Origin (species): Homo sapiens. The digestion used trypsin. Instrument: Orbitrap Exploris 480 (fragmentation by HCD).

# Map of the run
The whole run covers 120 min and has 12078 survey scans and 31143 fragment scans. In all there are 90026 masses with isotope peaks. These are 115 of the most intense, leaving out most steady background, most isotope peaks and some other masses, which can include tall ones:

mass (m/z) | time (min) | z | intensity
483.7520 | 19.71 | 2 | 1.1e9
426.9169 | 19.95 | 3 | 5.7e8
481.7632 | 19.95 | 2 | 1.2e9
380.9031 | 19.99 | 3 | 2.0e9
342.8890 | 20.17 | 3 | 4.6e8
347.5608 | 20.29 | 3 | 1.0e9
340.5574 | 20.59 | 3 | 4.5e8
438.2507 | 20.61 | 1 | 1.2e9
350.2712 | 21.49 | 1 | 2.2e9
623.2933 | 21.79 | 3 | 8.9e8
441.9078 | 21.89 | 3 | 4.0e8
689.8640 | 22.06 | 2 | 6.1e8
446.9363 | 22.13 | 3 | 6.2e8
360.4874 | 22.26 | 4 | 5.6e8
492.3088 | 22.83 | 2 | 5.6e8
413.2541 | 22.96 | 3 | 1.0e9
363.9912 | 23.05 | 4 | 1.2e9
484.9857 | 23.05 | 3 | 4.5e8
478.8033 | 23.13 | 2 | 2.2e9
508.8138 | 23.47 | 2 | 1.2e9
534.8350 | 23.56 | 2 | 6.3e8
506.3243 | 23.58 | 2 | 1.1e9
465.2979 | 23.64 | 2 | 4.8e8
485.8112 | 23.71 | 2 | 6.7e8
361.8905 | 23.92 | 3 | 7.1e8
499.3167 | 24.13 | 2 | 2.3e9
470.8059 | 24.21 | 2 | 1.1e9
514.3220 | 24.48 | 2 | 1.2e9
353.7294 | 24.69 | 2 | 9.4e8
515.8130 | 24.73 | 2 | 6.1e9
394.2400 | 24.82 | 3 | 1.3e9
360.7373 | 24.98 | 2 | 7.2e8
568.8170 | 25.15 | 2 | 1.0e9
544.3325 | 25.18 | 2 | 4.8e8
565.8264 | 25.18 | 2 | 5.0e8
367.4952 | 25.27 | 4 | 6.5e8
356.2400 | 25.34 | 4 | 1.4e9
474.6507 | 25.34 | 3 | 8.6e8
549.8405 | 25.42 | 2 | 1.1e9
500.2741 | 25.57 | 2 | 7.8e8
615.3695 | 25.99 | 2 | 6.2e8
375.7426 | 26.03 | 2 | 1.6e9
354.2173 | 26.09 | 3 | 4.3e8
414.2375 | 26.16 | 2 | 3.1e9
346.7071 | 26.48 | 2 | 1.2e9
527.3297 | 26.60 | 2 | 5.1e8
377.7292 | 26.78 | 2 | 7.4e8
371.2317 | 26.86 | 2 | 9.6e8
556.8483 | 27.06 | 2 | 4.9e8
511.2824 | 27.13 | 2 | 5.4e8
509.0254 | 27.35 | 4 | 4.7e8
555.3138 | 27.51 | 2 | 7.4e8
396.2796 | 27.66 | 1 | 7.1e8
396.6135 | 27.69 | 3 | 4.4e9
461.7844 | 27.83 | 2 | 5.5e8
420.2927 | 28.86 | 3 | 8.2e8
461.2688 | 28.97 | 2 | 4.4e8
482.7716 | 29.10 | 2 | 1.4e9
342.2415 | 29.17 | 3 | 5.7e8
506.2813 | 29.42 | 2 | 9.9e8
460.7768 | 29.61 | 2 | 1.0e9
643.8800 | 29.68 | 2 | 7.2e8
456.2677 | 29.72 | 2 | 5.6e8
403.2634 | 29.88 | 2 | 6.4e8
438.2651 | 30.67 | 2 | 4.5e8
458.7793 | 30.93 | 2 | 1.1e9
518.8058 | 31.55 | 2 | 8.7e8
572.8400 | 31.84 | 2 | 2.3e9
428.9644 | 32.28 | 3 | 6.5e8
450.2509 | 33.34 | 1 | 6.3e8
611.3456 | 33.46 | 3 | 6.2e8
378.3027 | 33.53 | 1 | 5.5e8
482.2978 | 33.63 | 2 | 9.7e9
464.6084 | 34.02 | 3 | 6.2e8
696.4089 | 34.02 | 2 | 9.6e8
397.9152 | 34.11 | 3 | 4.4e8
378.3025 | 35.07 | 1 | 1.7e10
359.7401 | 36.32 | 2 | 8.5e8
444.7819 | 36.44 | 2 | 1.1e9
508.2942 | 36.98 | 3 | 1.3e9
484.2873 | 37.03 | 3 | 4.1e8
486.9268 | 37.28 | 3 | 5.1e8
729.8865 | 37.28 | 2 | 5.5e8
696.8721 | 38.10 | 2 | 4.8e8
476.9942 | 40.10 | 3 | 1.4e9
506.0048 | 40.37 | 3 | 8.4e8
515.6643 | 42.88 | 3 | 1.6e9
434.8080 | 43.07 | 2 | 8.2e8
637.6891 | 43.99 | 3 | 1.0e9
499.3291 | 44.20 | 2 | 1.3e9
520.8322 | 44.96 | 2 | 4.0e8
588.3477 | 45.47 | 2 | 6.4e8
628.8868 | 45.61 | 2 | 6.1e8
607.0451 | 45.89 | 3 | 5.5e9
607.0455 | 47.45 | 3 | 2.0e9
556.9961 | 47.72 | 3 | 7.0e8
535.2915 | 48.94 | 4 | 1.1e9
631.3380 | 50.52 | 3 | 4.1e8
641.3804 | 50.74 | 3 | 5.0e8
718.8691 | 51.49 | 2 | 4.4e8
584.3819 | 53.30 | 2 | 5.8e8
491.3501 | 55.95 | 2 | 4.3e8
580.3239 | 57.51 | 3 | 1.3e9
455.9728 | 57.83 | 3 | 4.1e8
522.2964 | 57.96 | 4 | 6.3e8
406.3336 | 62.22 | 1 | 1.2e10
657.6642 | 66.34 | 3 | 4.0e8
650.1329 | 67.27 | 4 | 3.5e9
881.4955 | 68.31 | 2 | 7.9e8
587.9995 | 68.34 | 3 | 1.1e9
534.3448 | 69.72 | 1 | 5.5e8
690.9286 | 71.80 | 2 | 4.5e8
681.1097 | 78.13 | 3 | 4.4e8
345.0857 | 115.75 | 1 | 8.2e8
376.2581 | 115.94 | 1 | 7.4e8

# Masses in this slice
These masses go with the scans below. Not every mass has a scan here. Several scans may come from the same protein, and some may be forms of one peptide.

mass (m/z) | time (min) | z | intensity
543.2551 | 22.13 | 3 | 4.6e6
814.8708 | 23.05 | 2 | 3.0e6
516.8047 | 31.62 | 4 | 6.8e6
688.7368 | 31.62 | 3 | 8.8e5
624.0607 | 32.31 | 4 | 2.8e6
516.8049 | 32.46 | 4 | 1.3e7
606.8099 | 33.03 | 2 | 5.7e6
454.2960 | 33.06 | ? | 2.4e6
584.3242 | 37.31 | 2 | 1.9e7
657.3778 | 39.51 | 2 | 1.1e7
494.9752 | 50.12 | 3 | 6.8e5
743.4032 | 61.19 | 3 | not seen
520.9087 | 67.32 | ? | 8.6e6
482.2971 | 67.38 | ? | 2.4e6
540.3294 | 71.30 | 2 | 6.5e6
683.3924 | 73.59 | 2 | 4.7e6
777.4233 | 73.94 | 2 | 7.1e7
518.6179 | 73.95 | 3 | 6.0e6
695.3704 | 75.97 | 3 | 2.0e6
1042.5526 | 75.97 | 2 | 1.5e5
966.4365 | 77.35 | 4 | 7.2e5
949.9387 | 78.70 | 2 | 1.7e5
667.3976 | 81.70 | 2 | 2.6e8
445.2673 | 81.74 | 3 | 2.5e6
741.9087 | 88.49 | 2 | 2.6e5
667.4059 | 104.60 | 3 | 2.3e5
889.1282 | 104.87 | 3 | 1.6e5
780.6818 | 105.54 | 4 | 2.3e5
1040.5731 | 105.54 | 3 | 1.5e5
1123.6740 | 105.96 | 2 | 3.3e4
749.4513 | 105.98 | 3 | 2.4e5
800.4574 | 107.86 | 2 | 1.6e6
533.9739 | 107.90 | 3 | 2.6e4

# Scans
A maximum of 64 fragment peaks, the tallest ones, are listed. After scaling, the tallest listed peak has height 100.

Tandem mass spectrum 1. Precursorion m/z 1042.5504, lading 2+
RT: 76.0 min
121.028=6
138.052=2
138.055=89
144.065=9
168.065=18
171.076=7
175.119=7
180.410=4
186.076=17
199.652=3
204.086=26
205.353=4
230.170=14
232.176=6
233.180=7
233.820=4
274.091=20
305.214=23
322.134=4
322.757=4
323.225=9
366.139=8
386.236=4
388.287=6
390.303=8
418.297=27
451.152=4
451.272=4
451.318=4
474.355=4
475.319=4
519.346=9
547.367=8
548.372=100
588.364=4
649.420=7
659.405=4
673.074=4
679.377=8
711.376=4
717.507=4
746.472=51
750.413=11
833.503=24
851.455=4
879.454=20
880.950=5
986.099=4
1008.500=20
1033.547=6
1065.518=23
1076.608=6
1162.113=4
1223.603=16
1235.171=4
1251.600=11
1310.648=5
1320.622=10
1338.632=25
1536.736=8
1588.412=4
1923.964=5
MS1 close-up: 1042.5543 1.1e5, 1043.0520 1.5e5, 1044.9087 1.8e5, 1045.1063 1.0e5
Fragment matches: 451.318 -> y1 +K[TMTpro], 548.372 -> y2 +P, 649.420 -> y3 +T, 746.472 -> y4 +P, 833.503 -> y5 +S, 1076.608 -> y7 +GW, 418.297 -> b1 +[TMTpro]-I, 519.346 -> b2 +T, 679.377 -> b3 +C[Carbamidomethyl], 750.413 -> b4 +A, 879.454 -> b5 +E, 1008.500 -> b6 +E, 1065.518 -> b7 +G, 1251.600 -> b8 +W, 1338.632 -> b9 +S, 1536.736 -> b11 +PT, 1320.622 -> b9-H2O, 390.303 -> a1, 851.455 -> a5, 1223.603 -> a8, 1033.547 -> precursor-H2O++, 305.214 -> cleaved tag
Potential peptides: {"[TMTpro]-ITC[Carbamidomethyl]AEEGWSPTPK[TMTpro]": "near certain, 99%"}
From: Complement factor H-related protein 2 (CFHR2, P36980)

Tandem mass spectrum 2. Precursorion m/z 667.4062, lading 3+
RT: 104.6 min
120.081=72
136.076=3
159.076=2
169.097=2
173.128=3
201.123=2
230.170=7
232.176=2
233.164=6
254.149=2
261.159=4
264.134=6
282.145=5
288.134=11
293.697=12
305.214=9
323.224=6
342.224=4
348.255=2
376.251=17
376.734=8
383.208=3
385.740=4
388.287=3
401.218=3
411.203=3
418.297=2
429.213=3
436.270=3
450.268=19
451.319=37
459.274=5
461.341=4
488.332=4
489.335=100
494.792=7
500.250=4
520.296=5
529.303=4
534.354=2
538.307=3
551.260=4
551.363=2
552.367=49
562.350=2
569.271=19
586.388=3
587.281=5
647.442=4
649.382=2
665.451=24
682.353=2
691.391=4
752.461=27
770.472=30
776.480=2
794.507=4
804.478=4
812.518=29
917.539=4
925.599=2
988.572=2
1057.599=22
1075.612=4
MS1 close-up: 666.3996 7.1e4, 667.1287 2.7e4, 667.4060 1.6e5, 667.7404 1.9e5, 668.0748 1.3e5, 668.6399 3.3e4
Fragment matches: 451.319 -> y1 +K[TMTpro], 552.367 -> y2 +T, 665.451 -> y3 +L, 812.518 -> y4 +F, 925.599 -> y5 +I, 376.251 -> b1 +[TMTpro]-A, 489.335 -> b2 +I, 586.388 -> b3 +P, 770.472 -> b5 +PS, 917.539 -> b6 +F, 988.572 -> b7 +A, 1075.612 -> b8 +S, 534.354 -> y2-H2O, 647.442 -> y3-H2O, 794.507 -> y4-H2O, 804.478 -> y12-NH3++, 752.461 -> b5-H2O, 1057.599 -> b8-H2O, 348.255 -> a1, 461.341 -> a2, 159.076 -> internal-AS, 173.128 -> internal-SI-CO, 201.123 -> internal-SI, 233.164 -> internal-IF-CO, 261.159 -> internal-IF, 264.134 -> internal-PPS-H2O, 282.145 -> internal-PPS, 429.213 -> internal-PPSF, 500.250 -> internal-PPSFA, 587.281 -> internal-PPSFAS, 120.081 -> imm F, 305.214 -> cleaved tag
Potential peptides: {"[TMTpro]-AIPPSFASIFLTK[TMTpro]": "near certain, 99%"}
From: Immunoglobulin heavy constant mu (IGHM, P01871) (or a close relative)

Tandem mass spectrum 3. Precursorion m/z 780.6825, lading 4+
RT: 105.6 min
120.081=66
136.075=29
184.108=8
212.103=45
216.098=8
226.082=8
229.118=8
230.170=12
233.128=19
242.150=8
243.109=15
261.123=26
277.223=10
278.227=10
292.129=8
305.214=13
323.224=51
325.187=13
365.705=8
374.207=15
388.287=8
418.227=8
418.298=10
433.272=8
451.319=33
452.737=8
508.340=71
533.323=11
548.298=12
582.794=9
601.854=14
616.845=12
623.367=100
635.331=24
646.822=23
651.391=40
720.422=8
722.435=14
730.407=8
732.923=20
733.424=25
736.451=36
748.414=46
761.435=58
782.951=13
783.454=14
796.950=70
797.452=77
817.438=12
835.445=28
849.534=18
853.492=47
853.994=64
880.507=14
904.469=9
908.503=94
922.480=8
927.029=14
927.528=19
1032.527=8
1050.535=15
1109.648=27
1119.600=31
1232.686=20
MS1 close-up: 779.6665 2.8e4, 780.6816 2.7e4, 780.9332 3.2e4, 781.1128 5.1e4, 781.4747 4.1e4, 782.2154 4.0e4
Fragment matches: 451.319 -> y1 +K[TMTpro], 508.340 -> y2 +G, 623.367 -> y3 +N[Deamidated], 722.435 -> y4 +V, 601.854 -> b8++, 651.391 -> b9++ +V, 732.923 -> b10++ +Y, 796.950 -> b11++ +Q, 853.492 -> b12++ +L, 927.029 -> b13++ +F, 120.081 -> imm F, 136.075 -> imm Y, 305.214 -> cleaved tag, 733.424 -> b10++ M+1, 797.452 -> b11++ M+1, 853.994 -> b12++ M+1, 927.528 -> b13++ M+1
Potential peptides: {"[TMTpro]-TLDREVIAVYQLFVETTDVN[Deamidated]GK[TMTpro]": "very likely, 90%"}
From: Cadherin-13 (CDH13, P55290)

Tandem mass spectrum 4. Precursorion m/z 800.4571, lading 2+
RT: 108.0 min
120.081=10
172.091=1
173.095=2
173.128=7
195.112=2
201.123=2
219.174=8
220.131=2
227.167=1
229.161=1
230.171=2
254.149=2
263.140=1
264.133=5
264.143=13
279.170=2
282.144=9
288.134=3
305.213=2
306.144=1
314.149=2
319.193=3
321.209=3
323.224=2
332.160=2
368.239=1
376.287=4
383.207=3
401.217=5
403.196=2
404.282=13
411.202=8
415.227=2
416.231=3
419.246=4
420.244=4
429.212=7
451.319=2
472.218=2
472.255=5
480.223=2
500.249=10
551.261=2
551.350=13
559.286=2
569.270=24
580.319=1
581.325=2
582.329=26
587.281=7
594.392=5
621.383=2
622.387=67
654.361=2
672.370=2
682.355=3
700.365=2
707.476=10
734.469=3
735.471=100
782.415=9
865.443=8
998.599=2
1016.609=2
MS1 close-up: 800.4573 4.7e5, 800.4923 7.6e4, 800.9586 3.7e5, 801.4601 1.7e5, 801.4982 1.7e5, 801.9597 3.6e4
Fragment matches: 279.170 -> y2 +IF, 865.443 -> y8, 404.282 -> b1 +[TMTpro]-V, 551.350 -> b2 +F, 622.387 -> b3 +A, 735.471 -> b4 +I, 1016.609 -> b7 +PPS, 998.599 -> b7-H2O, 376.287 -> a1, 594.392 -> a3, 707.476 -> a4, 173.128 -> internal-SI-CO, 195.112 -> internal-PP, 201.123 -> internal-SI, 264.133 -> internal-PPS-H2O, 282.144 -> internal-PPS, 288.134 -> internal-SFA-H2O, 306.144 -> internal-SFA, 314.149 -> internal-PSF-H2O, 332.160 -> internal-PSF, 403.196 -> internal-PSFA, 429.212 -> internal-PPSF, 500.249 -> internal-PPSFA, 587.281 -> internal-PPSFAS, 120.081 -> imm F, 305.213 -> cleaved tag
Potential peptides: {"[TMTpro]-VFAIPPSFASIF": "near certain, 99%"}
From: Immunoglobulin heavy constant mu (IGHM, P01871) (or a close relative)

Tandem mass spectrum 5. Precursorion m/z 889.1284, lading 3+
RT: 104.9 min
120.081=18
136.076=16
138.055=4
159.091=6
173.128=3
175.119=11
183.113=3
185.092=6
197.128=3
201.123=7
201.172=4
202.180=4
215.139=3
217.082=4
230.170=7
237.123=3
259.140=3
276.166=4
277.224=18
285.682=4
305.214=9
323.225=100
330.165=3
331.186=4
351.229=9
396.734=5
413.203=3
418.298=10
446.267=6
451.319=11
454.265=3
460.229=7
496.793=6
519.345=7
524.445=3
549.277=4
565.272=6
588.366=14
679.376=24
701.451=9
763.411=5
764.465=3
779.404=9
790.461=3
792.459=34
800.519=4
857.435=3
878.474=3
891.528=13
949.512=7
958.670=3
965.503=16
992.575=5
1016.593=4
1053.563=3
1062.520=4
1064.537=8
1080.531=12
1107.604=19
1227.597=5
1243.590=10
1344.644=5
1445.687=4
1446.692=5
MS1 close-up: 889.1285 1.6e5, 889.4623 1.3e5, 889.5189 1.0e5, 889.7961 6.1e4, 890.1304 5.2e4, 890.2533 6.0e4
Fragment matches: 175.119 -> y1 +R, 276.166 -> y2 +T, 565.272 -> y4 +SW[Oxidation], 779.404 -> y6 +TI, 878.474 -> y7 +V, 965.503 -> y8 +S, 1080.531 -> y9 +D, 1243.590 -> y10 +Y, 1344.644 -> y11 +T, 1445.687 -> y12 +T, 418.298 -> b1 +[TMTpro]-L, 519.345 -> b2 +T, 679.376 -> b3 +C[Carbamidomethyl], 792.459 -> b4 +L, 891.528 -> b5 +V, 992.575 -> b6 +T, 1107.604 -> b7 +D, 259.140 -> y2-NH3, 460.229 -> y3-H2O, 1062.520 -> y9-H2O, 764.465 -> a4, 173.128 -> internal-VT-CO, 183.113 -> internal-VT-H2O, 197.128 -> internal-LT-H2O, 201.123 -> internal-VT, 215.139 -> internal-LT, 217.082 -> internal-TD, 330.165 -> internal-TDL, 136.076 -> imm Y, 159.091 -> imm W, 305.214 -> cleaved tag, 1446.692 -> y12 M+1
Potential peptides: {"[TMTpro]-LTC[Carbamidomethyl]LVTDLTTYDSVTISW[Oxidation]TR": "likely, 70%"}
From: Immunoglobulin heavy constant mu (IGHM, P01871) (or a close relative), if the peptide is right

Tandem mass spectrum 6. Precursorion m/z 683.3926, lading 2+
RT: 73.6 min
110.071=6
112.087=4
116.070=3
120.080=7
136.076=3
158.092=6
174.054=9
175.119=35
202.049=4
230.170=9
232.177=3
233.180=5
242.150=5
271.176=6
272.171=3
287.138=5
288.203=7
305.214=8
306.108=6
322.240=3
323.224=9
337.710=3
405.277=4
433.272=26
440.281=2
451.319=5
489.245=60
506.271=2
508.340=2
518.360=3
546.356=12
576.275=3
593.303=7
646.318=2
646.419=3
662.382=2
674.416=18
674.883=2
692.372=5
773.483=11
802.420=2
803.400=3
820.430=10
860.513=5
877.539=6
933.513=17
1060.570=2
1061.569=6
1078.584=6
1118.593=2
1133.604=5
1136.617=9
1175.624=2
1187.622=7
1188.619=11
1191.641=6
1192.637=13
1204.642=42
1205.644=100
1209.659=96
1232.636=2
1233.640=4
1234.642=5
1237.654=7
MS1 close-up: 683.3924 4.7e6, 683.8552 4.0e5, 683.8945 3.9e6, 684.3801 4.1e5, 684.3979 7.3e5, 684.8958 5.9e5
Fragment matches: 175.119 -> y1 +R, 288.203 -> y2 +L, 506.271 -> y3 +W[Dioxidation], 593.303 -> y4 +S, 692.372 -> y5 +V, 820.430 -> y6 +Q, 933.513 -> y7 +I, 433.272 -> b1 +[TMTpro]-Q, 546.356 -> b2 +I, 674.416 -> b3 +Q, 773.483 -> b4 +V, 860.513 -> b5 +S, 1078.584 -> b6 +W[Dioxidation], 158.092 -> y1-NH3, 271.176 -> y2-NH3, 489.245 -> y3-NH3, 576.275 -> y4-NH3, 802.420 -> y6-H2O, 803.400 -> y6-NH3, 1060.570 -> b6-H2O, 405.277 -> a1, 518.360 -> a2, 646.419 -> a3, 674.883 -> precursor-NH3++, 112.087 -> imm R-NH3, 305.214 -> cleaved tag
Potential peptides: {"[TMTpro]-QIQVSW[Dioxidation]LR": "very likely, 90%"}
From: Immunoglobulin heavy constant mu (IGHM, P01871)

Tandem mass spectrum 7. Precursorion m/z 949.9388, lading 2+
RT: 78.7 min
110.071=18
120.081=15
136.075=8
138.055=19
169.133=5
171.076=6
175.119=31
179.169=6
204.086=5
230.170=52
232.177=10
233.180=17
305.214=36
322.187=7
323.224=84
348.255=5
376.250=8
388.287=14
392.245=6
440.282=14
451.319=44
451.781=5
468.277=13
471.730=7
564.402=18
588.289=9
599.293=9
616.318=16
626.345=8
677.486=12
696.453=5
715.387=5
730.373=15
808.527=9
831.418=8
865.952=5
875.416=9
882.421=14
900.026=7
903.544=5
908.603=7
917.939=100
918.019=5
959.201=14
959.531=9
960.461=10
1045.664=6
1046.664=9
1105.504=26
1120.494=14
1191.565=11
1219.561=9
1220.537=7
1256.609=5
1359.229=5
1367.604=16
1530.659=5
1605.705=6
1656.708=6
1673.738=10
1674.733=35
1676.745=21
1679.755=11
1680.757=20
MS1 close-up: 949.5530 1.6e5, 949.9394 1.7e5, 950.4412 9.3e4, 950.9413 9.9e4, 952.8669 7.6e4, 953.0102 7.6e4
Fragment matches: 175.119 -> y1 +R, 322.187 -> y2 +F, 468.277 -> b1 +[TMTpro]-Y, 730.373 -> b3 +FD, 831.418 -> b4 +T, 960.461 -> b5 +E, 1120.494 -> b6 +C[Carbamidomethyl], 1219.561 -> b7 +V, 616.318 -> y5-CH4SO, 715.387 -> y6-CH4SO, 875.416 -> y7-CH4SO, 1105.504 -> y9-CH4SO, 1220.537 -> y10-CH4SO, 1367.604 -> y11-CH4SO, 440.282 -> a1, 1191.565 -> a7, 917.939 -> precursor-CH4SO++, 120.081 -> imm F, 136.075 -> imm Y, 305.214 -> cleaved tag
Potential peptides: {"[TMTpro]-YFDTEC[Carbamidomethyl]VPM[Oxidation]NFR": "near certain, 99%"}
From: Protein Z-dependent protease inhibitor (SERPINA10, Q9UK55)

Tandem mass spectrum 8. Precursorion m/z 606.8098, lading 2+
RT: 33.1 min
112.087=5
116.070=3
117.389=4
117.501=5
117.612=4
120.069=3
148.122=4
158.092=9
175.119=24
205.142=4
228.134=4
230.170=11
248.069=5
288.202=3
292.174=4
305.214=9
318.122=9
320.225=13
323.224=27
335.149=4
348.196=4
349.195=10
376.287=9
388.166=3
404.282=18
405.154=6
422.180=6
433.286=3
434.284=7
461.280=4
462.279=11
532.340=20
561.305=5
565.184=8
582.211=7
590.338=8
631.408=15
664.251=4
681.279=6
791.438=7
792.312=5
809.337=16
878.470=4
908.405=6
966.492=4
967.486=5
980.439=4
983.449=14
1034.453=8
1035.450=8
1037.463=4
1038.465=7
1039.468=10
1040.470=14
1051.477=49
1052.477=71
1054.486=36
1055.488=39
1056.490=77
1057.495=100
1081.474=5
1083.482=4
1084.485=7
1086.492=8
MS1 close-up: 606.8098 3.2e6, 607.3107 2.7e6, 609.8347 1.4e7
Fragment matches: 175.119 -> y1 +R, 335.149 -> y2 +C[Carbamidomethyl], 422.180 -> y3 +S, 582.211 -> y4 +C[Carbamidomethyl], 681.279 -> y5 +V, 809.337 -> y6 +Q, 404.282 -> b1 +[TMTpro]-V, 532.340 -> b2 +Q, 631.408 -> b3 +V, 791.438 -> b4 +C[Carbamidomethyl], 878.470 -> b5 +S, 158.092 -> y1-NH3, 318.122 -> y2-NH3, 405.154 -> y3-NH3, 565.184 -> y4-NH3, 664.251 -> y5-NH3, 792.312 -> y6-NH3, 376.287 -> a1, 388.166 -> internal-QVC[Carbamidomethyl], 112.087 -> imm R-NH3, 305.214 -> cleaved tag
Potential peptides: {"[TMTpro]-VQVC[Carbamidomethyl]SC[Carbamidomethyl]R": "near certain, 99%"}
From: Cadherin-13 (CDH13, P55290)

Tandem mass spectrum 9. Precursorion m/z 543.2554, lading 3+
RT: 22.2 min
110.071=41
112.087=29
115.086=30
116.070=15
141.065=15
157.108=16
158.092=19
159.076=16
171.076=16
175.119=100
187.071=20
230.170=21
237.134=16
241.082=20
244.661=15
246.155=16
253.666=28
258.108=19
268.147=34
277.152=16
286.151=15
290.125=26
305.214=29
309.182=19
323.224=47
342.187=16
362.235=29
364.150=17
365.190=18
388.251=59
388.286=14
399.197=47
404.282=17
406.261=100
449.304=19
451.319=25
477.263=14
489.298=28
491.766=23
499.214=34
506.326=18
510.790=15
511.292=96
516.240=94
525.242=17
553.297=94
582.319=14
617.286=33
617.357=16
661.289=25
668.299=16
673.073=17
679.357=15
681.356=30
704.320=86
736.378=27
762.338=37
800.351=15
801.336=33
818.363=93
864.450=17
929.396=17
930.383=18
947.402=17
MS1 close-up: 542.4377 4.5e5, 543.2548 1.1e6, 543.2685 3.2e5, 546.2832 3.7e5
Fragment matches: 516.240 -> y4, 617.286 -> y5 +T, 704.320 -> y6 +S, 818.363 -> y7 +N, 947.402 -> y8 +E, 406.261 -> b1 +[TMTpro]-T, 553.297 -> b2 +M[Oxidation], 681.356 -> b3 +Q, 499.214 -> y4-NH3, 800.351 -> y7-H2O, 801.336 -> y7-NH3, 929.396 -> y8-H2O, 930.383 -> y8-NH3, 489.298 -> b2-CH4SO, 617.357 -> b3-CH4SO, 112.087 -> imm R-NH3, 305.214 -> cleaved tag
Potential peptides: {"[TMTpro]-TM[Oxidation]QENSTPRED": "near certain, 99%"}
From: Complement C1s subcomponent (C1S, P09871)

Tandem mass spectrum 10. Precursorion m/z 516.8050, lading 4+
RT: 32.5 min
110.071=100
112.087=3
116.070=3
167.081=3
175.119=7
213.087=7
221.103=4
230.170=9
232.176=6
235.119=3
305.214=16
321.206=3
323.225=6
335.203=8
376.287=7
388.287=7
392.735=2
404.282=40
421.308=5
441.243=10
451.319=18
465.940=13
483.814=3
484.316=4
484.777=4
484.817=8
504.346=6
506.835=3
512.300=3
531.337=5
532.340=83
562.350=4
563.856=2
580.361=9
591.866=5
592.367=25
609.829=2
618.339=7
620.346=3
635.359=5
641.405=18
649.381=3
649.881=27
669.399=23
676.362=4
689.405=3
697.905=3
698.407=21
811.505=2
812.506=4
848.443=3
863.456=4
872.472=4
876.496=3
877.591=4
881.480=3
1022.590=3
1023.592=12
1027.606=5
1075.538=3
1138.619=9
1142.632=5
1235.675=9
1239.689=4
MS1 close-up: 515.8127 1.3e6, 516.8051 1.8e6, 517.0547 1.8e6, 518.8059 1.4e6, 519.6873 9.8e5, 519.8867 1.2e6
Fragment matches: 451.319 -> y1 +K[TMTpro], 580.361 -> y2 +E, 506.835 -> y3++ +K[TMTpro], 563.856 -> y4++ +N, 592.367 -> y5++ +G, 649.881 -> y6++ +N[Deamidated], 698.407 -> y7++ +P, 465.940 -> y7+++, 404.282 -> b1 +[TMTpro]-V, 532.340 -> b2 +Q, 669.399 -> b3 +H, 335.203 -> b3++, 881.480 -> b5 +PN[Deamidated], 441.243 -> b5++, 562.350 -> y2-H2O, 689.405 -> y7-H2O++, 376.287 -> a1, 504.346 -> a2, 641.405 -> a3, 512.300 -> precursor-H2O++++, 213.087 -> internal-PN[Deamidated], 235.119 -> internal-HP, 110.071 -> imm H, 305.214 -> cleaved tag
Potential peptides: {"[TMTpro]-VQHPN[Deamidated]GNK[TMTpro]EK[TMTpro]": "near certain, 99%"}
From: Immunoglobulin heavy constant mu (IGHM, P01871)

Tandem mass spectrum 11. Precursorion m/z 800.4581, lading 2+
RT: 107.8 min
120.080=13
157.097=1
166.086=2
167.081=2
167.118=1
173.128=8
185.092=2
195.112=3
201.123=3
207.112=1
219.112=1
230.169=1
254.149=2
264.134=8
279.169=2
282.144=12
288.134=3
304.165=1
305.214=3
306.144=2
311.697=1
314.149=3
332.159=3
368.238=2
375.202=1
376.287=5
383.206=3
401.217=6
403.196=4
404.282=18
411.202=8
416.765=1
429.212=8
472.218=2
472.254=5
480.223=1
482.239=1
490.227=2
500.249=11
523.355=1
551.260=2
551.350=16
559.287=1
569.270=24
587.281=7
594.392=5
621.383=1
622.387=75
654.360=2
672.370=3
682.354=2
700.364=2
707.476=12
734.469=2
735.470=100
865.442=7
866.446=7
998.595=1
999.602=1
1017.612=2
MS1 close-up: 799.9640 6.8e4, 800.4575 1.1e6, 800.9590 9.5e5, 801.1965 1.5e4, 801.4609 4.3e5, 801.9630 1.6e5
The same precursor as scan 4 and at about the same time. The peaks in common include that scan's b1, b2, b3, b4, y2 and y8.
Fragment matches: 166.086 -> y1 +F, 279.169 -> y2 +I, 865.442 -> y8, 404.282 -> b1 +[TMTpro]-V, 551.350 -> b2 +F, 622.387 -> b3 +A, 735.470 -> b4 +I, 998.595 -> b7-H2O, 376.287 -> a1, 523.355 -> a2, 594.392 -> a3, 707.476 -> a4, 157.097 -> internal-PS-CO, 167.081 -> internal-PS-H2O, 167.118 -> internal-PP-CO, 173.128 -> internal-SI-CO, 185.092 -> internal-PS, 195.112 -> internal-PP, 201.123 -> internal-SI, 219.112 -> internal-FA, 264.134 -> internal-PPS-H2O, 282.144 -> internal-PPS, 288.134 -> internal-SFA-H2O, 306.144 -> internal-SFA, 314.149 -> internal-PSF-H2O, 332.159 -> internal-PSF, 403.196 -> internal-PSFA, 429.212 -> internal-PPSF, 490.227 -> internal-PSFAS, 500.249 -> internal-PPSFA, 587.281 -> internal-PPSFAS, 120.080 -> imm F, 305.214 -> cleaved tag, 866.446 -> y8 M+1
Potential peptides: {"[TMTpro]-VFAIPPSFASIF": "near certain, 99%"}
From: Immunoglobulin heavy constant mu (IGHM, P01871) (or a close relative)

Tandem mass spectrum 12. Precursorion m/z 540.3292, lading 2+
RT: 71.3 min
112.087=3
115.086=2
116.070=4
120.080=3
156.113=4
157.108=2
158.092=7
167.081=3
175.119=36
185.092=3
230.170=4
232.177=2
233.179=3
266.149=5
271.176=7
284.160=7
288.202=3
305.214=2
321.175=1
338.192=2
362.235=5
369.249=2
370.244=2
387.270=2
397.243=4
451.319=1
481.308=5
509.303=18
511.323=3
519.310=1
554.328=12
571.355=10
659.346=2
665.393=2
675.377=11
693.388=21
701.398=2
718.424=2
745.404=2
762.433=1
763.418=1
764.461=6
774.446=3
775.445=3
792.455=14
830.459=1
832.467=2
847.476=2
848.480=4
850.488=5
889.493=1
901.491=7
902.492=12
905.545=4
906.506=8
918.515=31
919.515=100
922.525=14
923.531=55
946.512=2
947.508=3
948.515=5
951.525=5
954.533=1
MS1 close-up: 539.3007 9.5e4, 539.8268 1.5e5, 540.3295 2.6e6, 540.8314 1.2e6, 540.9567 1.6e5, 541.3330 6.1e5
Fragment matches: 175.119 -> y1 +R, 288.202 -> y2 +L, 387.270 -> y3 +V, 571.355 -> y5 +PS, 718.424 -> y6 +F, 362.235 -> b1 +[TMTpro]-G, 509.303 -> b2 +F, 693.388 -> b4 +PS, 792.455 -> b5 +V, 905.545 -> b6 +L, 157.108 -> y1-H2O, 158.092 -> y1-NH3, 271.176 -> y2-NH3, 370.244 -> y3-NH3, 554.328 -> y5-NH3, 701.398 -> y6-NH3, 675.377 -> b4-H2O, 774.446 -> b5-H2O, 481.308 -> a2, 665.393 -> a4, 764.461 -> a5, 266.149 -> internal-PSV-H2O, 284.160 -> internal-PSV, 397.243 -> internal-PSVL, 112.087 -> imm R-NH3, 120.080 -> imm F, 305.214 -> cleaved tag
Potential peptides: {"[TMTpro]-GFPSVLR": "very likely, 95%"}
From: Immunoglobulin heavy constant mu (IGHM, P01871) (or a close relative)

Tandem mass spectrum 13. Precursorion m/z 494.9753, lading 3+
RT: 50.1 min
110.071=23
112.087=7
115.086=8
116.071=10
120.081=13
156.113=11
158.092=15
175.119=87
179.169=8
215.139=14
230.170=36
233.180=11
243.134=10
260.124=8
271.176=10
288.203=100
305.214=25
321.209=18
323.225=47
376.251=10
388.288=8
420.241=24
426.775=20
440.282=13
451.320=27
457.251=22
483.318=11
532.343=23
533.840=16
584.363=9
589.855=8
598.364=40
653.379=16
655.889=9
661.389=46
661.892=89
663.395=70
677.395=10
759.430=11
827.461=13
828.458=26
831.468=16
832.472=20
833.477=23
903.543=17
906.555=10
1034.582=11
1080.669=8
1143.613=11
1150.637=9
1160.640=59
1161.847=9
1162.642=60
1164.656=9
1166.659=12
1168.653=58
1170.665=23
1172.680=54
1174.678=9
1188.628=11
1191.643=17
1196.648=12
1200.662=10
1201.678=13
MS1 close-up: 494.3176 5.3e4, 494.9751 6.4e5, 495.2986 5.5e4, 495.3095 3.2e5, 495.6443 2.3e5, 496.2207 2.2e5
Fragment matches: 175.119 -> y1 +R, 288.203 -> y2 +L, 532.343 -> y6++, 420.241 -> b1 +[TMTpro]-D, 426.775 -> b2++ +K[TMTpro], 483.318 -> b3++ +I, 533.840 -> b4++ +T, 598.364 -> b5++ +E, 158.092 -> y1-NH3, 271.176 -> y2-NH3, 112.087 -> imm R-NH3, 305.214 -> cleaved tag
Potential peptides: {"[TMTpro]-DK[TMTpro]ITELR": "near certain, 98%"}
From: V-set and immunoglobulin domain-containing protein 4 (VSIG4, Q9Y279)

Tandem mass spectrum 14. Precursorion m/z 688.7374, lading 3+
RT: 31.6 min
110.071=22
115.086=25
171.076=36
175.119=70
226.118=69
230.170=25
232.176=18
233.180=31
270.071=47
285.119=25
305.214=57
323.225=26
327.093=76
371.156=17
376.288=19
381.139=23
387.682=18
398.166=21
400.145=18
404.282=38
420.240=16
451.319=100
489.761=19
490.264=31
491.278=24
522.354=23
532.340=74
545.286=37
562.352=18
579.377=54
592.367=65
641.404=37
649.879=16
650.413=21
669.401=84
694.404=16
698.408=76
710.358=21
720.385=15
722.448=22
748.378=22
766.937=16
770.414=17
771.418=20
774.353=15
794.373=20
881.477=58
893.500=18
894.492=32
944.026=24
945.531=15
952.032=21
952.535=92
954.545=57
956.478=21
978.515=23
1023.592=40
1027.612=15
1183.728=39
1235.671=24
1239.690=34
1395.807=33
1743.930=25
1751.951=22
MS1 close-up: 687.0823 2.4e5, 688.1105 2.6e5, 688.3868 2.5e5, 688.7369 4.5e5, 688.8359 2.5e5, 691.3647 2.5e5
Same neutral mass as scan 10, in a different charge state. Shared peaks include that scan's b1, b2, b3, b5, y1, y5++, y6++ and y7++.
Fragment matches: 451.319 -> y1 +K[TMTpro], 1183.728 -> y5, 592.367 -> y5++, 649.879 -> y6++ +N[Deamidated], 1395.807 -> y7 +P, 698.408 -> y7++, 766.937 -> y8++ +H, 404.282 -> b1 +[TMTpro]-V, 532.340 -> b2 +Q, 669.401 -> b3 +H, 881.477 -> b5 +PN[Deamidated], 562.352 -> y2-H2O, 376.288 -> a1, 641.404 -> a3, 110.071 -> imm H, 305.214 -> cleaved tag
Potential peptides: {"[TMTpro]-VQHPN[Deamidated]GNK[TMTpro]EK[TMTpro]": "near certain, 99%"}
From: Immunoglobulin heavy constant mu (IGHM, P01871)

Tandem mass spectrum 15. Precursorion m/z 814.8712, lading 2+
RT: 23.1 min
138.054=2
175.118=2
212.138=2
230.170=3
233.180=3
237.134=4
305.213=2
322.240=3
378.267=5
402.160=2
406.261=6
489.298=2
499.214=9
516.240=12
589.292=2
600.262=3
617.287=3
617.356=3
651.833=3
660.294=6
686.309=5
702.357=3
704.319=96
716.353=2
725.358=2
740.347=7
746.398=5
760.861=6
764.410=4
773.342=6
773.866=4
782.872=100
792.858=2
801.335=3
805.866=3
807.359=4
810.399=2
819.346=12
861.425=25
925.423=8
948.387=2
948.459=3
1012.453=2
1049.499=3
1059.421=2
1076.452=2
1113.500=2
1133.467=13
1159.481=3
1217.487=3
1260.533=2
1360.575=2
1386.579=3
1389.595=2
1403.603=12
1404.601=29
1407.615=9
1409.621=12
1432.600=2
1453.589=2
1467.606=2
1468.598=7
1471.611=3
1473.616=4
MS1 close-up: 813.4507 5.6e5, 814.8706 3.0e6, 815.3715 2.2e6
Relative to scan 9, this peptide measures about 0.98 Da heavier. The peaks in common include that scan's b1, y4, y5 and y6. Moved by the same mass: that scan's y7 to 819.346, y8 to 948.387.
Fragment matches: 516.240 -> y4, 617.287 -> y5 +T, 704.319 -> y6 +S, 819.346 -> y7 +N[Deamidated], 948.387 -> y8 +E, 1076.452 -> y9 +Q, 406.261 -> b1 +[TMTpro]-T, 810.399 -> b4 +M[Oxidation]QE, 925.423 -> b5 +N[Deamidated], 1012.453 -> b6 +S, 1113.500 -> b7 +T, 402.160 -> y3-NH3, 499.214 -> y4-NH3, 600.262 -> y5-NH3, 686.309 -> y6-H2O, 801.335 -> y7-H2O, 1059.421 -> y9-NH3, 1159.481 -> y10-CH4SO, 489.298 -> b2-CH4SO, 617.356 -> b3-CH4SO, 746.398 -> b4-CH4SO, 861.425 -> b5-CH4SO, 948.459 -> b6-CH4SO, 1049.499 -> b7-CH4SO, 378.267 -> a1, 782.872 -> precursor-CH4SO++, 805.866 -> precursor-H2O++, 305.213 -> cleaved tag
Potential peptides: {"[TMTpro]-TM[Oxidation]QEN[Deamidated]STPRED": "near certain, 99%"}
From: Complement C1s subcomponent (C1S, P09871)

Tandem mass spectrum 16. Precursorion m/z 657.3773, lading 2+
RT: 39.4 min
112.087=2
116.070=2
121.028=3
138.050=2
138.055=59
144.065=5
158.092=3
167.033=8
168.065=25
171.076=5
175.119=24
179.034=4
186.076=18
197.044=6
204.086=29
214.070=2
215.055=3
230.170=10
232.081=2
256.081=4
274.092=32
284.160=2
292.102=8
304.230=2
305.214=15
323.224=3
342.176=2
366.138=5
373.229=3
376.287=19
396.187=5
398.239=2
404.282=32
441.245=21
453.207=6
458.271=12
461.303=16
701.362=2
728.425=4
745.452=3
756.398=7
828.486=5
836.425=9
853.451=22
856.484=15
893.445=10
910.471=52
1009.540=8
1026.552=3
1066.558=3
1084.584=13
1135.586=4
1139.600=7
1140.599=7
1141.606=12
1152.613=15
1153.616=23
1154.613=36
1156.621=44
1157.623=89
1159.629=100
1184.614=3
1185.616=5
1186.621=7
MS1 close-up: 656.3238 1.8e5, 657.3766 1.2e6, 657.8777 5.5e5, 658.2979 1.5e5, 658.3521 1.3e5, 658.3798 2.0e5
Fragment matches: 175.119 -> y1 +R, 458.271 -> y4 +P[Oxidation]GL, 756.398 -> y7 +P[Oxidation]GQ, 853.451 -> y8 +P, 910.471 -> y9 +G, 404.282 -> b1 +[TMTpro]-V, 461.303 -> b2 +G, 728.425 -> b5 +PP[Oxidation]G, 856.484 -> b6 +Q, 1026.552 -> b8 +P[Oxidation]G, 158.092 -> y1-NH3, 441.245 -> y4-NH3, 836.425 -> y8-NH3, 893.445 -> y9-NH3, 376.287 -> a1, 828.486 -> a6, 284.160 -> internal-P[Oxidation]GL, 396.187 -> internal-PP[Oxidation]GQ, 112.087 -> imm R-NH3, 305.214 -> cleaved tag
Potential peptides: {"[TMTpro]-VGPP[Oxidation]GQP[Oxidation]GLR": "likely, 75%"}
From: Collagen alpha-2(VIII) chain (COL8A2, P25067), if the peptide is right

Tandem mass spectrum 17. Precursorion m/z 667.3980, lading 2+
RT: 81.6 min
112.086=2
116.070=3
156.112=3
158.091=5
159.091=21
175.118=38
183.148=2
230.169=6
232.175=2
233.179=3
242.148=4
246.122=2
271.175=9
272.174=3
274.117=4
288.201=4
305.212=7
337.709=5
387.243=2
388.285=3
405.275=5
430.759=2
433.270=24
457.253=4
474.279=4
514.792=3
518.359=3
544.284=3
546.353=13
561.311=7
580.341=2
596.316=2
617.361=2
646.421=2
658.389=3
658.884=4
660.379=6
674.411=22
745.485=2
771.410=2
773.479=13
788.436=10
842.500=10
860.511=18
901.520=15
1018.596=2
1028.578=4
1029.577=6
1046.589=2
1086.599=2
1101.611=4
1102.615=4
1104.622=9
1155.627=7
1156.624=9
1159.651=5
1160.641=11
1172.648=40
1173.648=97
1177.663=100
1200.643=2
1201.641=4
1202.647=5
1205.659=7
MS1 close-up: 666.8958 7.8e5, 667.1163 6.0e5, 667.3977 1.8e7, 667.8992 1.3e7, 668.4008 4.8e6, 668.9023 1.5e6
Relative to scan 6, the neutral mass is about 31.99 Da lighter. Recurring here: scan 6's b1, b2, b3, b4, b5, y1 and y2. Moved by the same mass: that scan's b6 to 1046.589, y3 to 474.279, y4 to 561.311, y5 to 660.379, y6 to 788.436.
Fragment matches: 175.118 -> y1 +R, 288.201 -> y2 +L, 474.279 -> y3 +W, 561.311 -> y4 +S, 660.379 -> y5 +V, 788.436 -> y6 +Q, 901.520 -> y7 +I, 433.270 -> b1 +[TMTpro]-Q, 546.353 -> b2 +I, 674.411 -> b3 +Q, 773.479 -> b4 +V, 860.511 -> b5 +S, 1046.589 -> b6 +W, 158.091 -> y1-NH3, 271.175 -> y2-NH3, 457.253 -> y3-NH3, 544.284 -> y4-NH3, 771.410 -> y6-NH3, 842.500 -> b5-H2O, 1028.578 -> b6-H2O, 405.275 -> a1, 518.359 -> a2, 646.421 -> a3, 745.485 -> a4, 1018.596 -> a6, 658.389 -> precursor-H2O++, 658.884 -> precursor-NH3++, 242.148 -> internal-IQ, 246.122 -> internal-SW-CO, 274.117 -> internal-SW, 112.086 -> imm R-NH3, 159.091 -> imm W, 305.212 -> cleaved tag
Potential peptides: {"[TMTpro]-QIQVSWLR": "near certain, 99%"}
From: Immunoglobulin heavy constant mu (IGHM, P01871)

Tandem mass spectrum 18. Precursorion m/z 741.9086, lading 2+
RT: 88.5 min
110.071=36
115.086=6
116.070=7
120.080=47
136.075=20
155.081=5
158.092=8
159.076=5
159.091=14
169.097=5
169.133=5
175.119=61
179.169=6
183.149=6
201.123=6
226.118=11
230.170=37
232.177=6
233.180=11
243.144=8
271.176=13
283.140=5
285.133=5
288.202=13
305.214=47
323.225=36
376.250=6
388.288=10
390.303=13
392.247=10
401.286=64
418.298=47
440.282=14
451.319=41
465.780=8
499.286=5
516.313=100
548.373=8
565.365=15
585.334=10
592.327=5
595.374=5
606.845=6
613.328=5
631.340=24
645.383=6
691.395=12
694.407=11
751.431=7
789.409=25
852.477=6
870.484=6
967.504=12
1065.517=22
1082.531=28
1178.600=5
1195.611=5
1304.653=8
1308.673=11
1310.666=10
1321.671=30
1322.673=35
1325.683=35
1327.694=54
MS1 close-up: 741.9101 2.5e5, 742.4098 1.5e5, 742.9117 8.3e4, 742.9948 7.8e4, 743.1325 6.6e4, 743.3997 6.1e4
Fragment matches: 175.119 -> y1 +R, 288.202 -> y2 +L, 401.286 -> y3 +I, 516.313 -> y4 +D, 631.340 -> y5 +N[Deamidated], 789.409 -> y7 +GT, 1065.517 -> y9 +FE, 418.298 -> b1 +[TMTpro]-I, 565.365 -> b2 +F, 694.407 -> b3 +E, 751.431 -> b4 +G, 852.477 -> b5 +T, 967.504 -> b6 +N[Deamidated], 1082.531 -> b7 +D, 1195.611 -> b8 +I, 158.092 -> y1-NH3, 271.176 -> y2-NH3, 499.286 -> y4-NH3, 613.328 -> y5-H2O, 390.303 -> a1, 159.076 -> internal-GT, 120.080 -> imm F, 305.214 -> cleaved tag
Potential peptides: {"[TMTpro]-IFEGTN[Deamidated]DILR": "near certain, 99%"}
From: Very long-chain specific acyl-CoA dehydrogenase, mitochondrial (ACADVL, P49748)

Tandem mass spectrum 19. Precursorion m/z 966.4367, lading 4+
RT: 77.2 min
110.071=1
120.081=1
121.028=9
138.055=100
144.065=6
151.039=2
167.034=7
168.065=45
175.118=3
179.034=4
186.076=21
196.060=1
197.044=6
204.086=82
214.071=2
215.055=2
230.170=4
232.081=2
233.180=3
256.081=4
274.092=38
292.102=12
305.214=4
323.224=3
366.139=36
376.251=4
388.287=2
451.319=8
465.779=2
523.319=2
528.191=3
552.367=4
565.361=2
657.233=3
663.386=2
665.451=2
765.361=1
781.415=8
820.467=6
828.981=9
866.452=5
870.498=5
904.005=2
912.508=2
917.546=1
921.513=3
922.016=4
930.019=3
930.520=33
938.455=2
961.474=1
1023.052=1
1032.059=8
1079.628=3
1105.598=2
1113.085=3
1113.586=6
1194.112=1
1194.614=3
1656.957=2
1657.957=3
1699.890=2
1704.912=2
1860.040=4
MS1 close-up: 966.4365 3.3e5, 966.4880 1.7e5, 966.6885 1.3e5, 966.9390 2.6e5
Fragment matches: 451.319 -> y1 +K[TMTpro], 552.367 -> y2 +T, 665.451 -> y3 +L, 376.251 -> b1 +[TMTpro]-A, 523.319 -> b2 +F, 781.415 -> b5 +GSN, 1105.598 -> b8 +PNL, 138.055 -> oxonium HexNAc fragment, 144.065 -> oxonium HexNAc fragment, 168.065 -> oxonium HexNAc-2H2O, 186.076 -> oxonium HexNAc-H2O, 204.086 -> oxonium HexNAc, 274.092 -> oxonium NeuAc-H2O, 292.102 -> oxonium NeuAc, 366.139 -> oxonium HexHexNAc, 528.191 -> oxonium Hex2HexNAc, 657.233 -> oxonium HexHexNAcNeuAc, 828.981 -> Y0++, 930.520 -> Y1++, 1032.059 -> Y2++, 1113.085 -> Y3++, 1194.112 -> Y4++, 1656.957 -> Y0, 1860.040 -> Y1, 120.081 -> imm F, 305.214 -> cleaved tag, 1113.586 -> Y3++ M+1, 1194.614 -> Y4++ M+1, 1657.957 -> Y0 M+1
Potential peptides: {"[TMTpro]-AFGSNPN[Glycan:HexNAc4Hex5NeuAc2]LTK[TMTpro] as its M+1 isotope": "very likely, 90%"}
From: Carboxypeptidase N subunit 2 (CPN2, P22792)

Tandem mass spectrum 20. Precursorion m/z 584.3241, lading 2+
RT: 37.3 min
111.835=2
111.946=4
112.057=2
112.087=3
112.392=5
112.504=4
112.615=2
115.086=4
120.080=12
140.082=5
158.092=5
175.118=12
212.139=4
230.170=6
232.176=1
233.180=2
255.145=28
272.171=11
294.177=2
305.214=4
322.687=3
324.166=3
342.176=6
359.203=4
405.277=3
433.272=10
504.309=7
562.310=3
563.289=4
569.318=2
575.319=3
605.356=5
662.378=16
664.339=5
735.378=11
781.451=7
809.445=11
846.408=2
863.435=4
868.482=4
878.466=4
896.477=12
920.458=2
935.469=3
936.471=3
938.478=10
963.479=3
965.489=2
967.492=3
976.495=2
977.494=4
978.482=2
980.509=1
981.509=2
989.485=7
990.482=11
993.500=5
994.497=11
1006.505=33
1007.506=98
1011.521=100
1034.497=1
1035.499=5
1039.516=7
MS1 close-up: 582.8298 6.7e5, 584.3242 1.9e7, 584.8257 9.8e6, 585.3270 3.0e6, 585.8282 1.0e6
Fragment matches: 175.118 -> y1 +R, 272.171 -> y2 +P, 359.203 -> y3 +S, 563.289 -> y5 +GF, 664.339 -> y6 +T, 735.378 -> y7 +A, 433.272 -> b1 +[TMTpro]-Q, 504.309 -> b2 +A, 605.356 -> b3 +T, 662.378 -> b4 +G, 809.445 -> b5 +F, 896.477 -> b6 +S, 158.092 -> y1-NH3, 255.145 -> y2-NH3, 342.176 -> y3-NH3, 878.466 -> b6-H2O, 976.495 -> b7-NH3, 405.277 -> a1, 781.451 -> a5, 868.482 -> a6, 575.319 -> precursor-H2O++, 112.087 -> imm R-NH3, 120.080 -> imm F, 305.214 -> cleaved tag
Potential peptides: {"[TMTpro]-QATGFSPR": "near certain, 99%"}
From: Immunoglobulin heavy constant mu (IGHM, P01871) (or a close relative)

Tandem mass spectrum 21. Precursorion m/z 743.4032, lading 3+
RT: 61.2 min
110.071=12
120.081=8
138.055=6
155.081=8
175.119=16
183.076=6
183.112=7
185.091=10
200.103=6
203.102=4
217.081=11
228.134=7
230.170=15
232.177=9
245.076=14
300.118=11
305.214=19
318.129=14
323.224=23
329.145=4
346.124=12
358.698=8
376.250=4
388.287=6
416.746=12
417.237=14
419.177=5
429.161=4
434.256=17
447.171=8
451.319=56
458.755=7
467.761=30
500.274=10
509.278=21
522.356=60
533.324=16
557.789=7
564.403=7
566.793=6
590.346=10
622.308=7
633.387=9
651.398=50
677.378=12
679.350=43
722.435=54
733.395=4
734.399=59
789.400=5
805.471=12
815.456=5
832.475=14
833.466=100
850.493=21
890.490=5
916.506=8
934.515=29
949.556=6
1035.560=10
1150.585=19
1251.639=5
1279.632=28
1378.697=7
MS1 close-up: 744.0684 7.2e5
Fragment matches: 451.319 -> y1 +K[TMTpro], 522.356 -> y2 +A, 651.398 -> y3 +E, 722.435 -> y4 +A, 850.493 -> y5 +Q, 949.556 -> y6 +V, 434.256 -> b1 +[TMTpro]-Q[Deamidated], 533.324 -> b2 +V, 590.346 -> b3 +G, 677.378 -> b4 +S, 734.399 -> b5 +G, 833.466 -> b6 +V, 934.515 -> b7 +T, 1035.560 -> b8 +T, 1150.585 -> b9 +D, 1279.632 -> b10 +Q[Deamidated], 1378.697 -> b11 +V, 633.387 -> y3-H2O, 832.475 -> y5-H2O, 416.746 -> y5-H2O++, 417.237 -> y5-NH3++, 815.456 -> b6-H2O, 916.506 -> b7-H2O, 805.471 -> a6, 1251.639 -> a10, 185.091 -> internal-TT-H2O, 200.103 -> internal-QA, 203.102 -> internal-TT, 217.081 -> internal-TD, 228.134 -> internal-VQ, 245.076 -> internal-DQ[Deamidated], 300.118 -> internal-TTD-H2O, 318.129 -> internal-TTD, 329.145 -> internal-QAE, 346.124 -> internal-TDQ[Deamidated], 447.171 -> internal-TTDQ[Deamidated], 305.214 -> cleaved tag
Potential peptides: {"[TMTpro]-Q[Deamidated]VGSGVTTDQ[Deamidated]VQAEAK[TMTpro]": "very likely, 95%"}
From: Immunoglobulin heavy constant mu (IGHM, P01871) (or a close relative)

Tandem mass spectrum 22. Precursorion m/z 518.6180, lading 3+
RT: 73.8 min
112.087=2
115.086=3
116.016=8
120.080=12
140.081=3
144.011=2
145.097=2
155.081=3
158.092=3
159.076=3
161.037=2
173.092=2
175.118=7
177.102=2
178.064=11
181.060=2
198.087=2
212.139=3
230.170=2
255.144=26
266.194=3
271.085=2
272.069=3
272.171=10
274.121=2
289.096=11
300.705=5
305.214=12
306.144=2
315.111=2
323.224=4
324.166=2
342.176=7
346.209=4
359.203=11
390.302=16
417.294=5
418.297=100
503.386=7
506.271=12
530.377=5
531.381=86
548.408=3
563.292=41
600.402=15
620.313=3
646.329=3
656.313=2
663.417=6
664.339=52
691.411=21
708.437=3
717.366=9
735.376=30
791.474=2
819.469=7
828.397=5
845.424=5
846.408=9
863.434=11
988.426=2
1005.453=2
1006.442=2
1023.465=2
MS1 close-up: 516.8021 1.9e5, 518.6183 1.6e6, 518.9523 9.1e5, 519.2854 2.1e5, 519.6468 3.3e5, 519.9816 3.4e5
Relative to scan 20, this peptide measures about 386.20 Da heavier. The peaks in common include that scan's y1, y2, y3, y5, y6 and y7. Shifted by that mass: scan 20's b1 to 819.469 (b4 here).
Fragment matches: 175.118 -> y1 +R, 272.171 -> y2 +P, 359.203 -> y3 +S, 506.271 -> y4 +F, 563.292 -> y5 +G, 664.339 -> y6 +T, 735.376 -> y7 +A, 863.434 -> y8 +Q, 1023.465 -> y9 +C[Carbamidomethyl], 418.297 -> b1 +[TMTpro]-L, 531.381 -> b2 +I, 691.411 -> b3 +C[Carbamidomethyl], 819.469 -> b4 +Q, 158.092 -> y1-NH3, 255.144 -> y2-NH3, 342.176 -> y3-NH3, 646.329 -> y6-H2O, 717.366 -> y7-H2O, 845.424 -> y8-H2O, 846.408 -> y8-NH3, 1005.453 -> y9-H2O, 1006.442 -> y9-NH3, 390.302 -> a1, 503.386 -> a2, 663.417 -> a3, 791.474 -> a4, 145.097 -> internal-AT-CO, 155.081 -> internal-AT-H2O, 159.076 -> internal-TG, 173.092 -> internal-AT, 274.121 -> internal-IC[Carbamidomethyl], 289.096 -> internal-C[Carbamidomethyl]Q, 306.144 -> internal-TGF, 112.087 -> imm R-NH3, 120.080 -> imm F, 305.214 -> cleaved tag
Potential peptides: {"[TMTpro]-LIC[Carbamidomethyl]QATGFSPR": "near certain, 99%"}
From: Immunoglobulin heavy constant mu (IGHM, P01871) (or a close relative)

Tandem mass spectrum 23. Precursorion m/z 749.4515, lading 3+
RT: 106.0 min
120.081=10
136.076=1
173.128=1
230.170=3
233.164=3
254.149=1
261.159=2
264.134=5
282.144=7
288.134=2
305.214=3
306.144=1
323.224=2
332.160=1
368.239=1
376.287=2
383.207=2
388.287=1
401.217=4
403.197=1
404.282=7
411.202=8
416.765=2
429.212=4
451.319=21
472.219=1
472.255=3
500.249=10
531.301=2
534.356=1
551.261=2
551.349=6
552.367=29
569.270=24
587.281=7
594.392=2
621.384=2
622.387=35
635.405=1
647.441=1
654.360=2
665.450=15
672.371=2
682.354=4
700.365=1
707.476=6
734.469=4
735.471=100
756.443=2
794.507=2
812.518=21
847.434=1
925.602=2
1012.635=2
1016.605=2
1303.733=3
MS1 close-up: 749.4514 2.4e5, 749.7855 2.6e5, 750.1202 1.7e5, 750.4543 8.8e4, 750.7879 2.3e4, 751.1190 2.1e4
Against scan 2, the neutral mass is about 246.14 Da heavier. Shared peaks include scan 2's y1, y2, y3, y4 and y5. Shifted by that mass: scan 2's b1 to 622.387 (b3 here), b2 to 735.471 (b4 here), b5 to 1016.605 (b7 here).
Fragment matches: 451.319 -> y1 +K[TMTpro], 552.367 -> y2 +T, 665.450 -> y3 +L, 812.518 -> y4 +F, 925.602 -> y5 +I, 1012.635 -> y6 +S, 756.443 -> y11++, 404.282 -> b1 +[TMTpro]-V, 551.349 -> b2 +F, 622.387 -> b3 +A, 735.471 -> b4 +I, 1016.605 -> b7 +PPS, 534.356 -> y2-H2O, 647.441 -> y3-H2O, 794.507 -> y4-H2O, 1303.733 -> b10-H2O, 376.287 -> a1, 594.392 -> a3, 707.476 -> a4, 233.164 -> internal-IF-CO, 261.159 -> internal-IF, 264.134 -> internal-PPS-H2O, 282.144 -> internal-PPS, 288.134 -> internal-SFA-H2O, 306.144 -> internal-SFA, 332.160 -> internal-PSF, 403.197 -> internal-PSFA, 429.212 -> internal-PPSF, 500.249 -> internal-PPSFA, 587.281 -> internal-PPSFAS, 120.081 -> imm F, 305.214 -> cleaved tag
Potential peptides: {"[TMTpro]-VFAIPPSFASIFLTK[TMTpro]": "near certain, 99%"}
From: Immunoglobulin heavy constant mu (IGHM, P01871) (or a close relative)

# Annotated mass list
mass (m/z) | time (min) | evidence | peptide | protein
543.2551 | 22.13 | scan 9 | [TMTpro]-TM[Oxidation]QENSTPRED | C1S
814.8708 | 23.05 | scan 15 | [TMTpro]-TM[Oxidation]QEN[Deamidated]STPRED | C1S
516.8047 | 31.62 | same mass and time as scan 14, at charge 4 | [TMTpro]-VQHPN[Deamidated]GNK[TMTpro]EK[TMTpro] | IGHM
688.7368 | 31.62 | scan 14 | [TMTpro]-VQHPN[Deamidated]GNK[TMTpro]EK[TMTpro] | IGHM
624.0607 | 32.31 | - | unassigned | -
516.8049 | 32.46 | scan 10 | [TMTpro]-VQHPN[Deamidated]GNK[TMTpro]EK[TMTpro] | IGHM
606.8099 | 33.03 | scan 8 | [TMTpro]-VQVC[Carbamidomethyl]SC[Carbamidomethyl]R | CDH13
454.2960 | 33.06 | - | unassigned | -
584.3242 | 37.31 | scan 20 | [TMTpro]-QATGFSPR | IGHM (or a close relative)
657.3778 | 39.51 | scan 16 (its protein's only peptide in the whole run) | [TMTpro]-VGPP[Oxidation]GQP[Oxidation]GLR (uncertain) | COL8A2, if the peptide is right (rests on one peptide)
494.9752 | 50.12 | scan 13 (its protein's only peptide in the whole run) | [TMTpro]-DK[TMTpro]ITELR | VSIG4 (rests on one peptide)
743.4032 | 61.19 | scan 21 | [TMTpro]-Q[Deamidated]VGSGVTTDQ[Deamidated]VQAEAK[TMTpro] | IGHM (or a close relative)
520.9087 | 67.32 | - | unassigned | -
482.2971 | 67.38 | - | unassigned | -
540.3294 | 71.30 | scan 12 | [TMTpro]-GFPSVLR | IGHM (or a close relative)
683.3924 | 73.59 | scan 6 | [TMTpro]-QIQVSW[Dioxidation]LR | IGHM
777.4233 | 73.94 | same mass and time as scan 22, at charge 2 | [TMTpro]-LIC[Carbamidomethyl]QATGFSPR | IGHM (or a close relative)
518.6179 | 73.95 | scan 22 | [TMTpro]-LIC[Carbamidomethyl]QATGFSPR | IGHM (or a close relative)
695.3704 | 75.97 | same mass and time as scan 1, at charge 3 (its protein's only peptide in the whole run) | [TMTpro]-ITC[Carbamidomethyl]AEEGWSPTPK[TMTpro] | CFHR2 (rests on one peptide)
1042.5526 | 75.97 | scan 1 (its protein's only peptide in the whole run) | [TMTpro]-ITC[Carbamidomethyl]AEEGWSPTPK[TMTpro] | CFHR2 (rests on one peptide)
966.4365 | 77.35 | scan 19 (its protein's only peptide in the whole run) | [TMTpro]-AFGSNPN[Glycan:HexNAc4Hex5NeuAc2]LTK[TMTpro] as its M+1 isotope | CPN2 (rests on one peptide)
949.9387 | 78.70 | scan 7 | [TMTpro]-YFDTEC[Carbamidomethyl]VPM[Oxidation]NFR | SERPINA10
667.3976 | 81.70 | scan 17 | [TMTpro]-QIQVSWLR | IGHM
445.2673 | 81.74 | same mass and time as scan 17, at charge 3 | [TMTpro]-QIQVSWLR | IGHM
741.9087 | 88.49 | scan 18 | [TMTpro]-IFEGTN[Deamidated]DILR | ACADVL
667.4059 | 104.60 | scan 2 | [TMTpro]-AIPPSFASIFLTK[TMTpro] | IGHM (or a close relative)
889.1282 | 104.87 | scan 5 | [TMTpro]-LTC[Carbamidomethyl]LVTDLTTYDSVTISW[Oxidation]TR (uncertain) | IGHM (or a close relative), if the peptide is right
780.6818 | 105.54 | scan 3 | [TMTpro]-TLDREVIAVYQLFVETTDVN[Deamidated]GK[TMTpro] | CDH13
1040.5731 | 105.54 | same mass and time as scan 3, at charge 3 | [TMTpro]-TLDREVIAVYQLFVETTDVN[Deamidated]GK[TMTpro] | CDH13
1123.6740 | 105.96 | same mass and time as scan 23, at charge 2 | [TMTpro]-VFAIPPSFASIFLTK[TMTpro] | IGHM (or a close relative)
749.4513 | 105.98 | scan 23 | [TMTpro]-VFAIPPSFASIFLTK[TMTpro] | IGHM (or a close relative)
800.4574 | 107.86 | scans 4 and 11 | [TMTpro]-VFAIPPSFASIF | IGHM (or a close relative)
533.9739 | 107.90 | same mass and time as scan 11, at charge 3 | [TMTpro]-VFAIPPSFASIF | IGHM (or a close relative)

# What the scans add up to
- Scans 2, 4, 6, 10, 11, 12, 14, 17, 20, 21, 22 and 23: 9 peptides of Immunoglobulin heavy constant mu (IGHM, P01871). These scans cover residues 55-61, 90-99, 132-150, 154-169 and 224-238 of its 474 residues. 7 of the peptides could also come from a close relative. Scan 5 may belong here too.
- Scans 3 and 8: 2 peptides of Cadherin-13 (CDH13, P55290). These scans cover residues 202-223 and 677-683 of its 713 residues.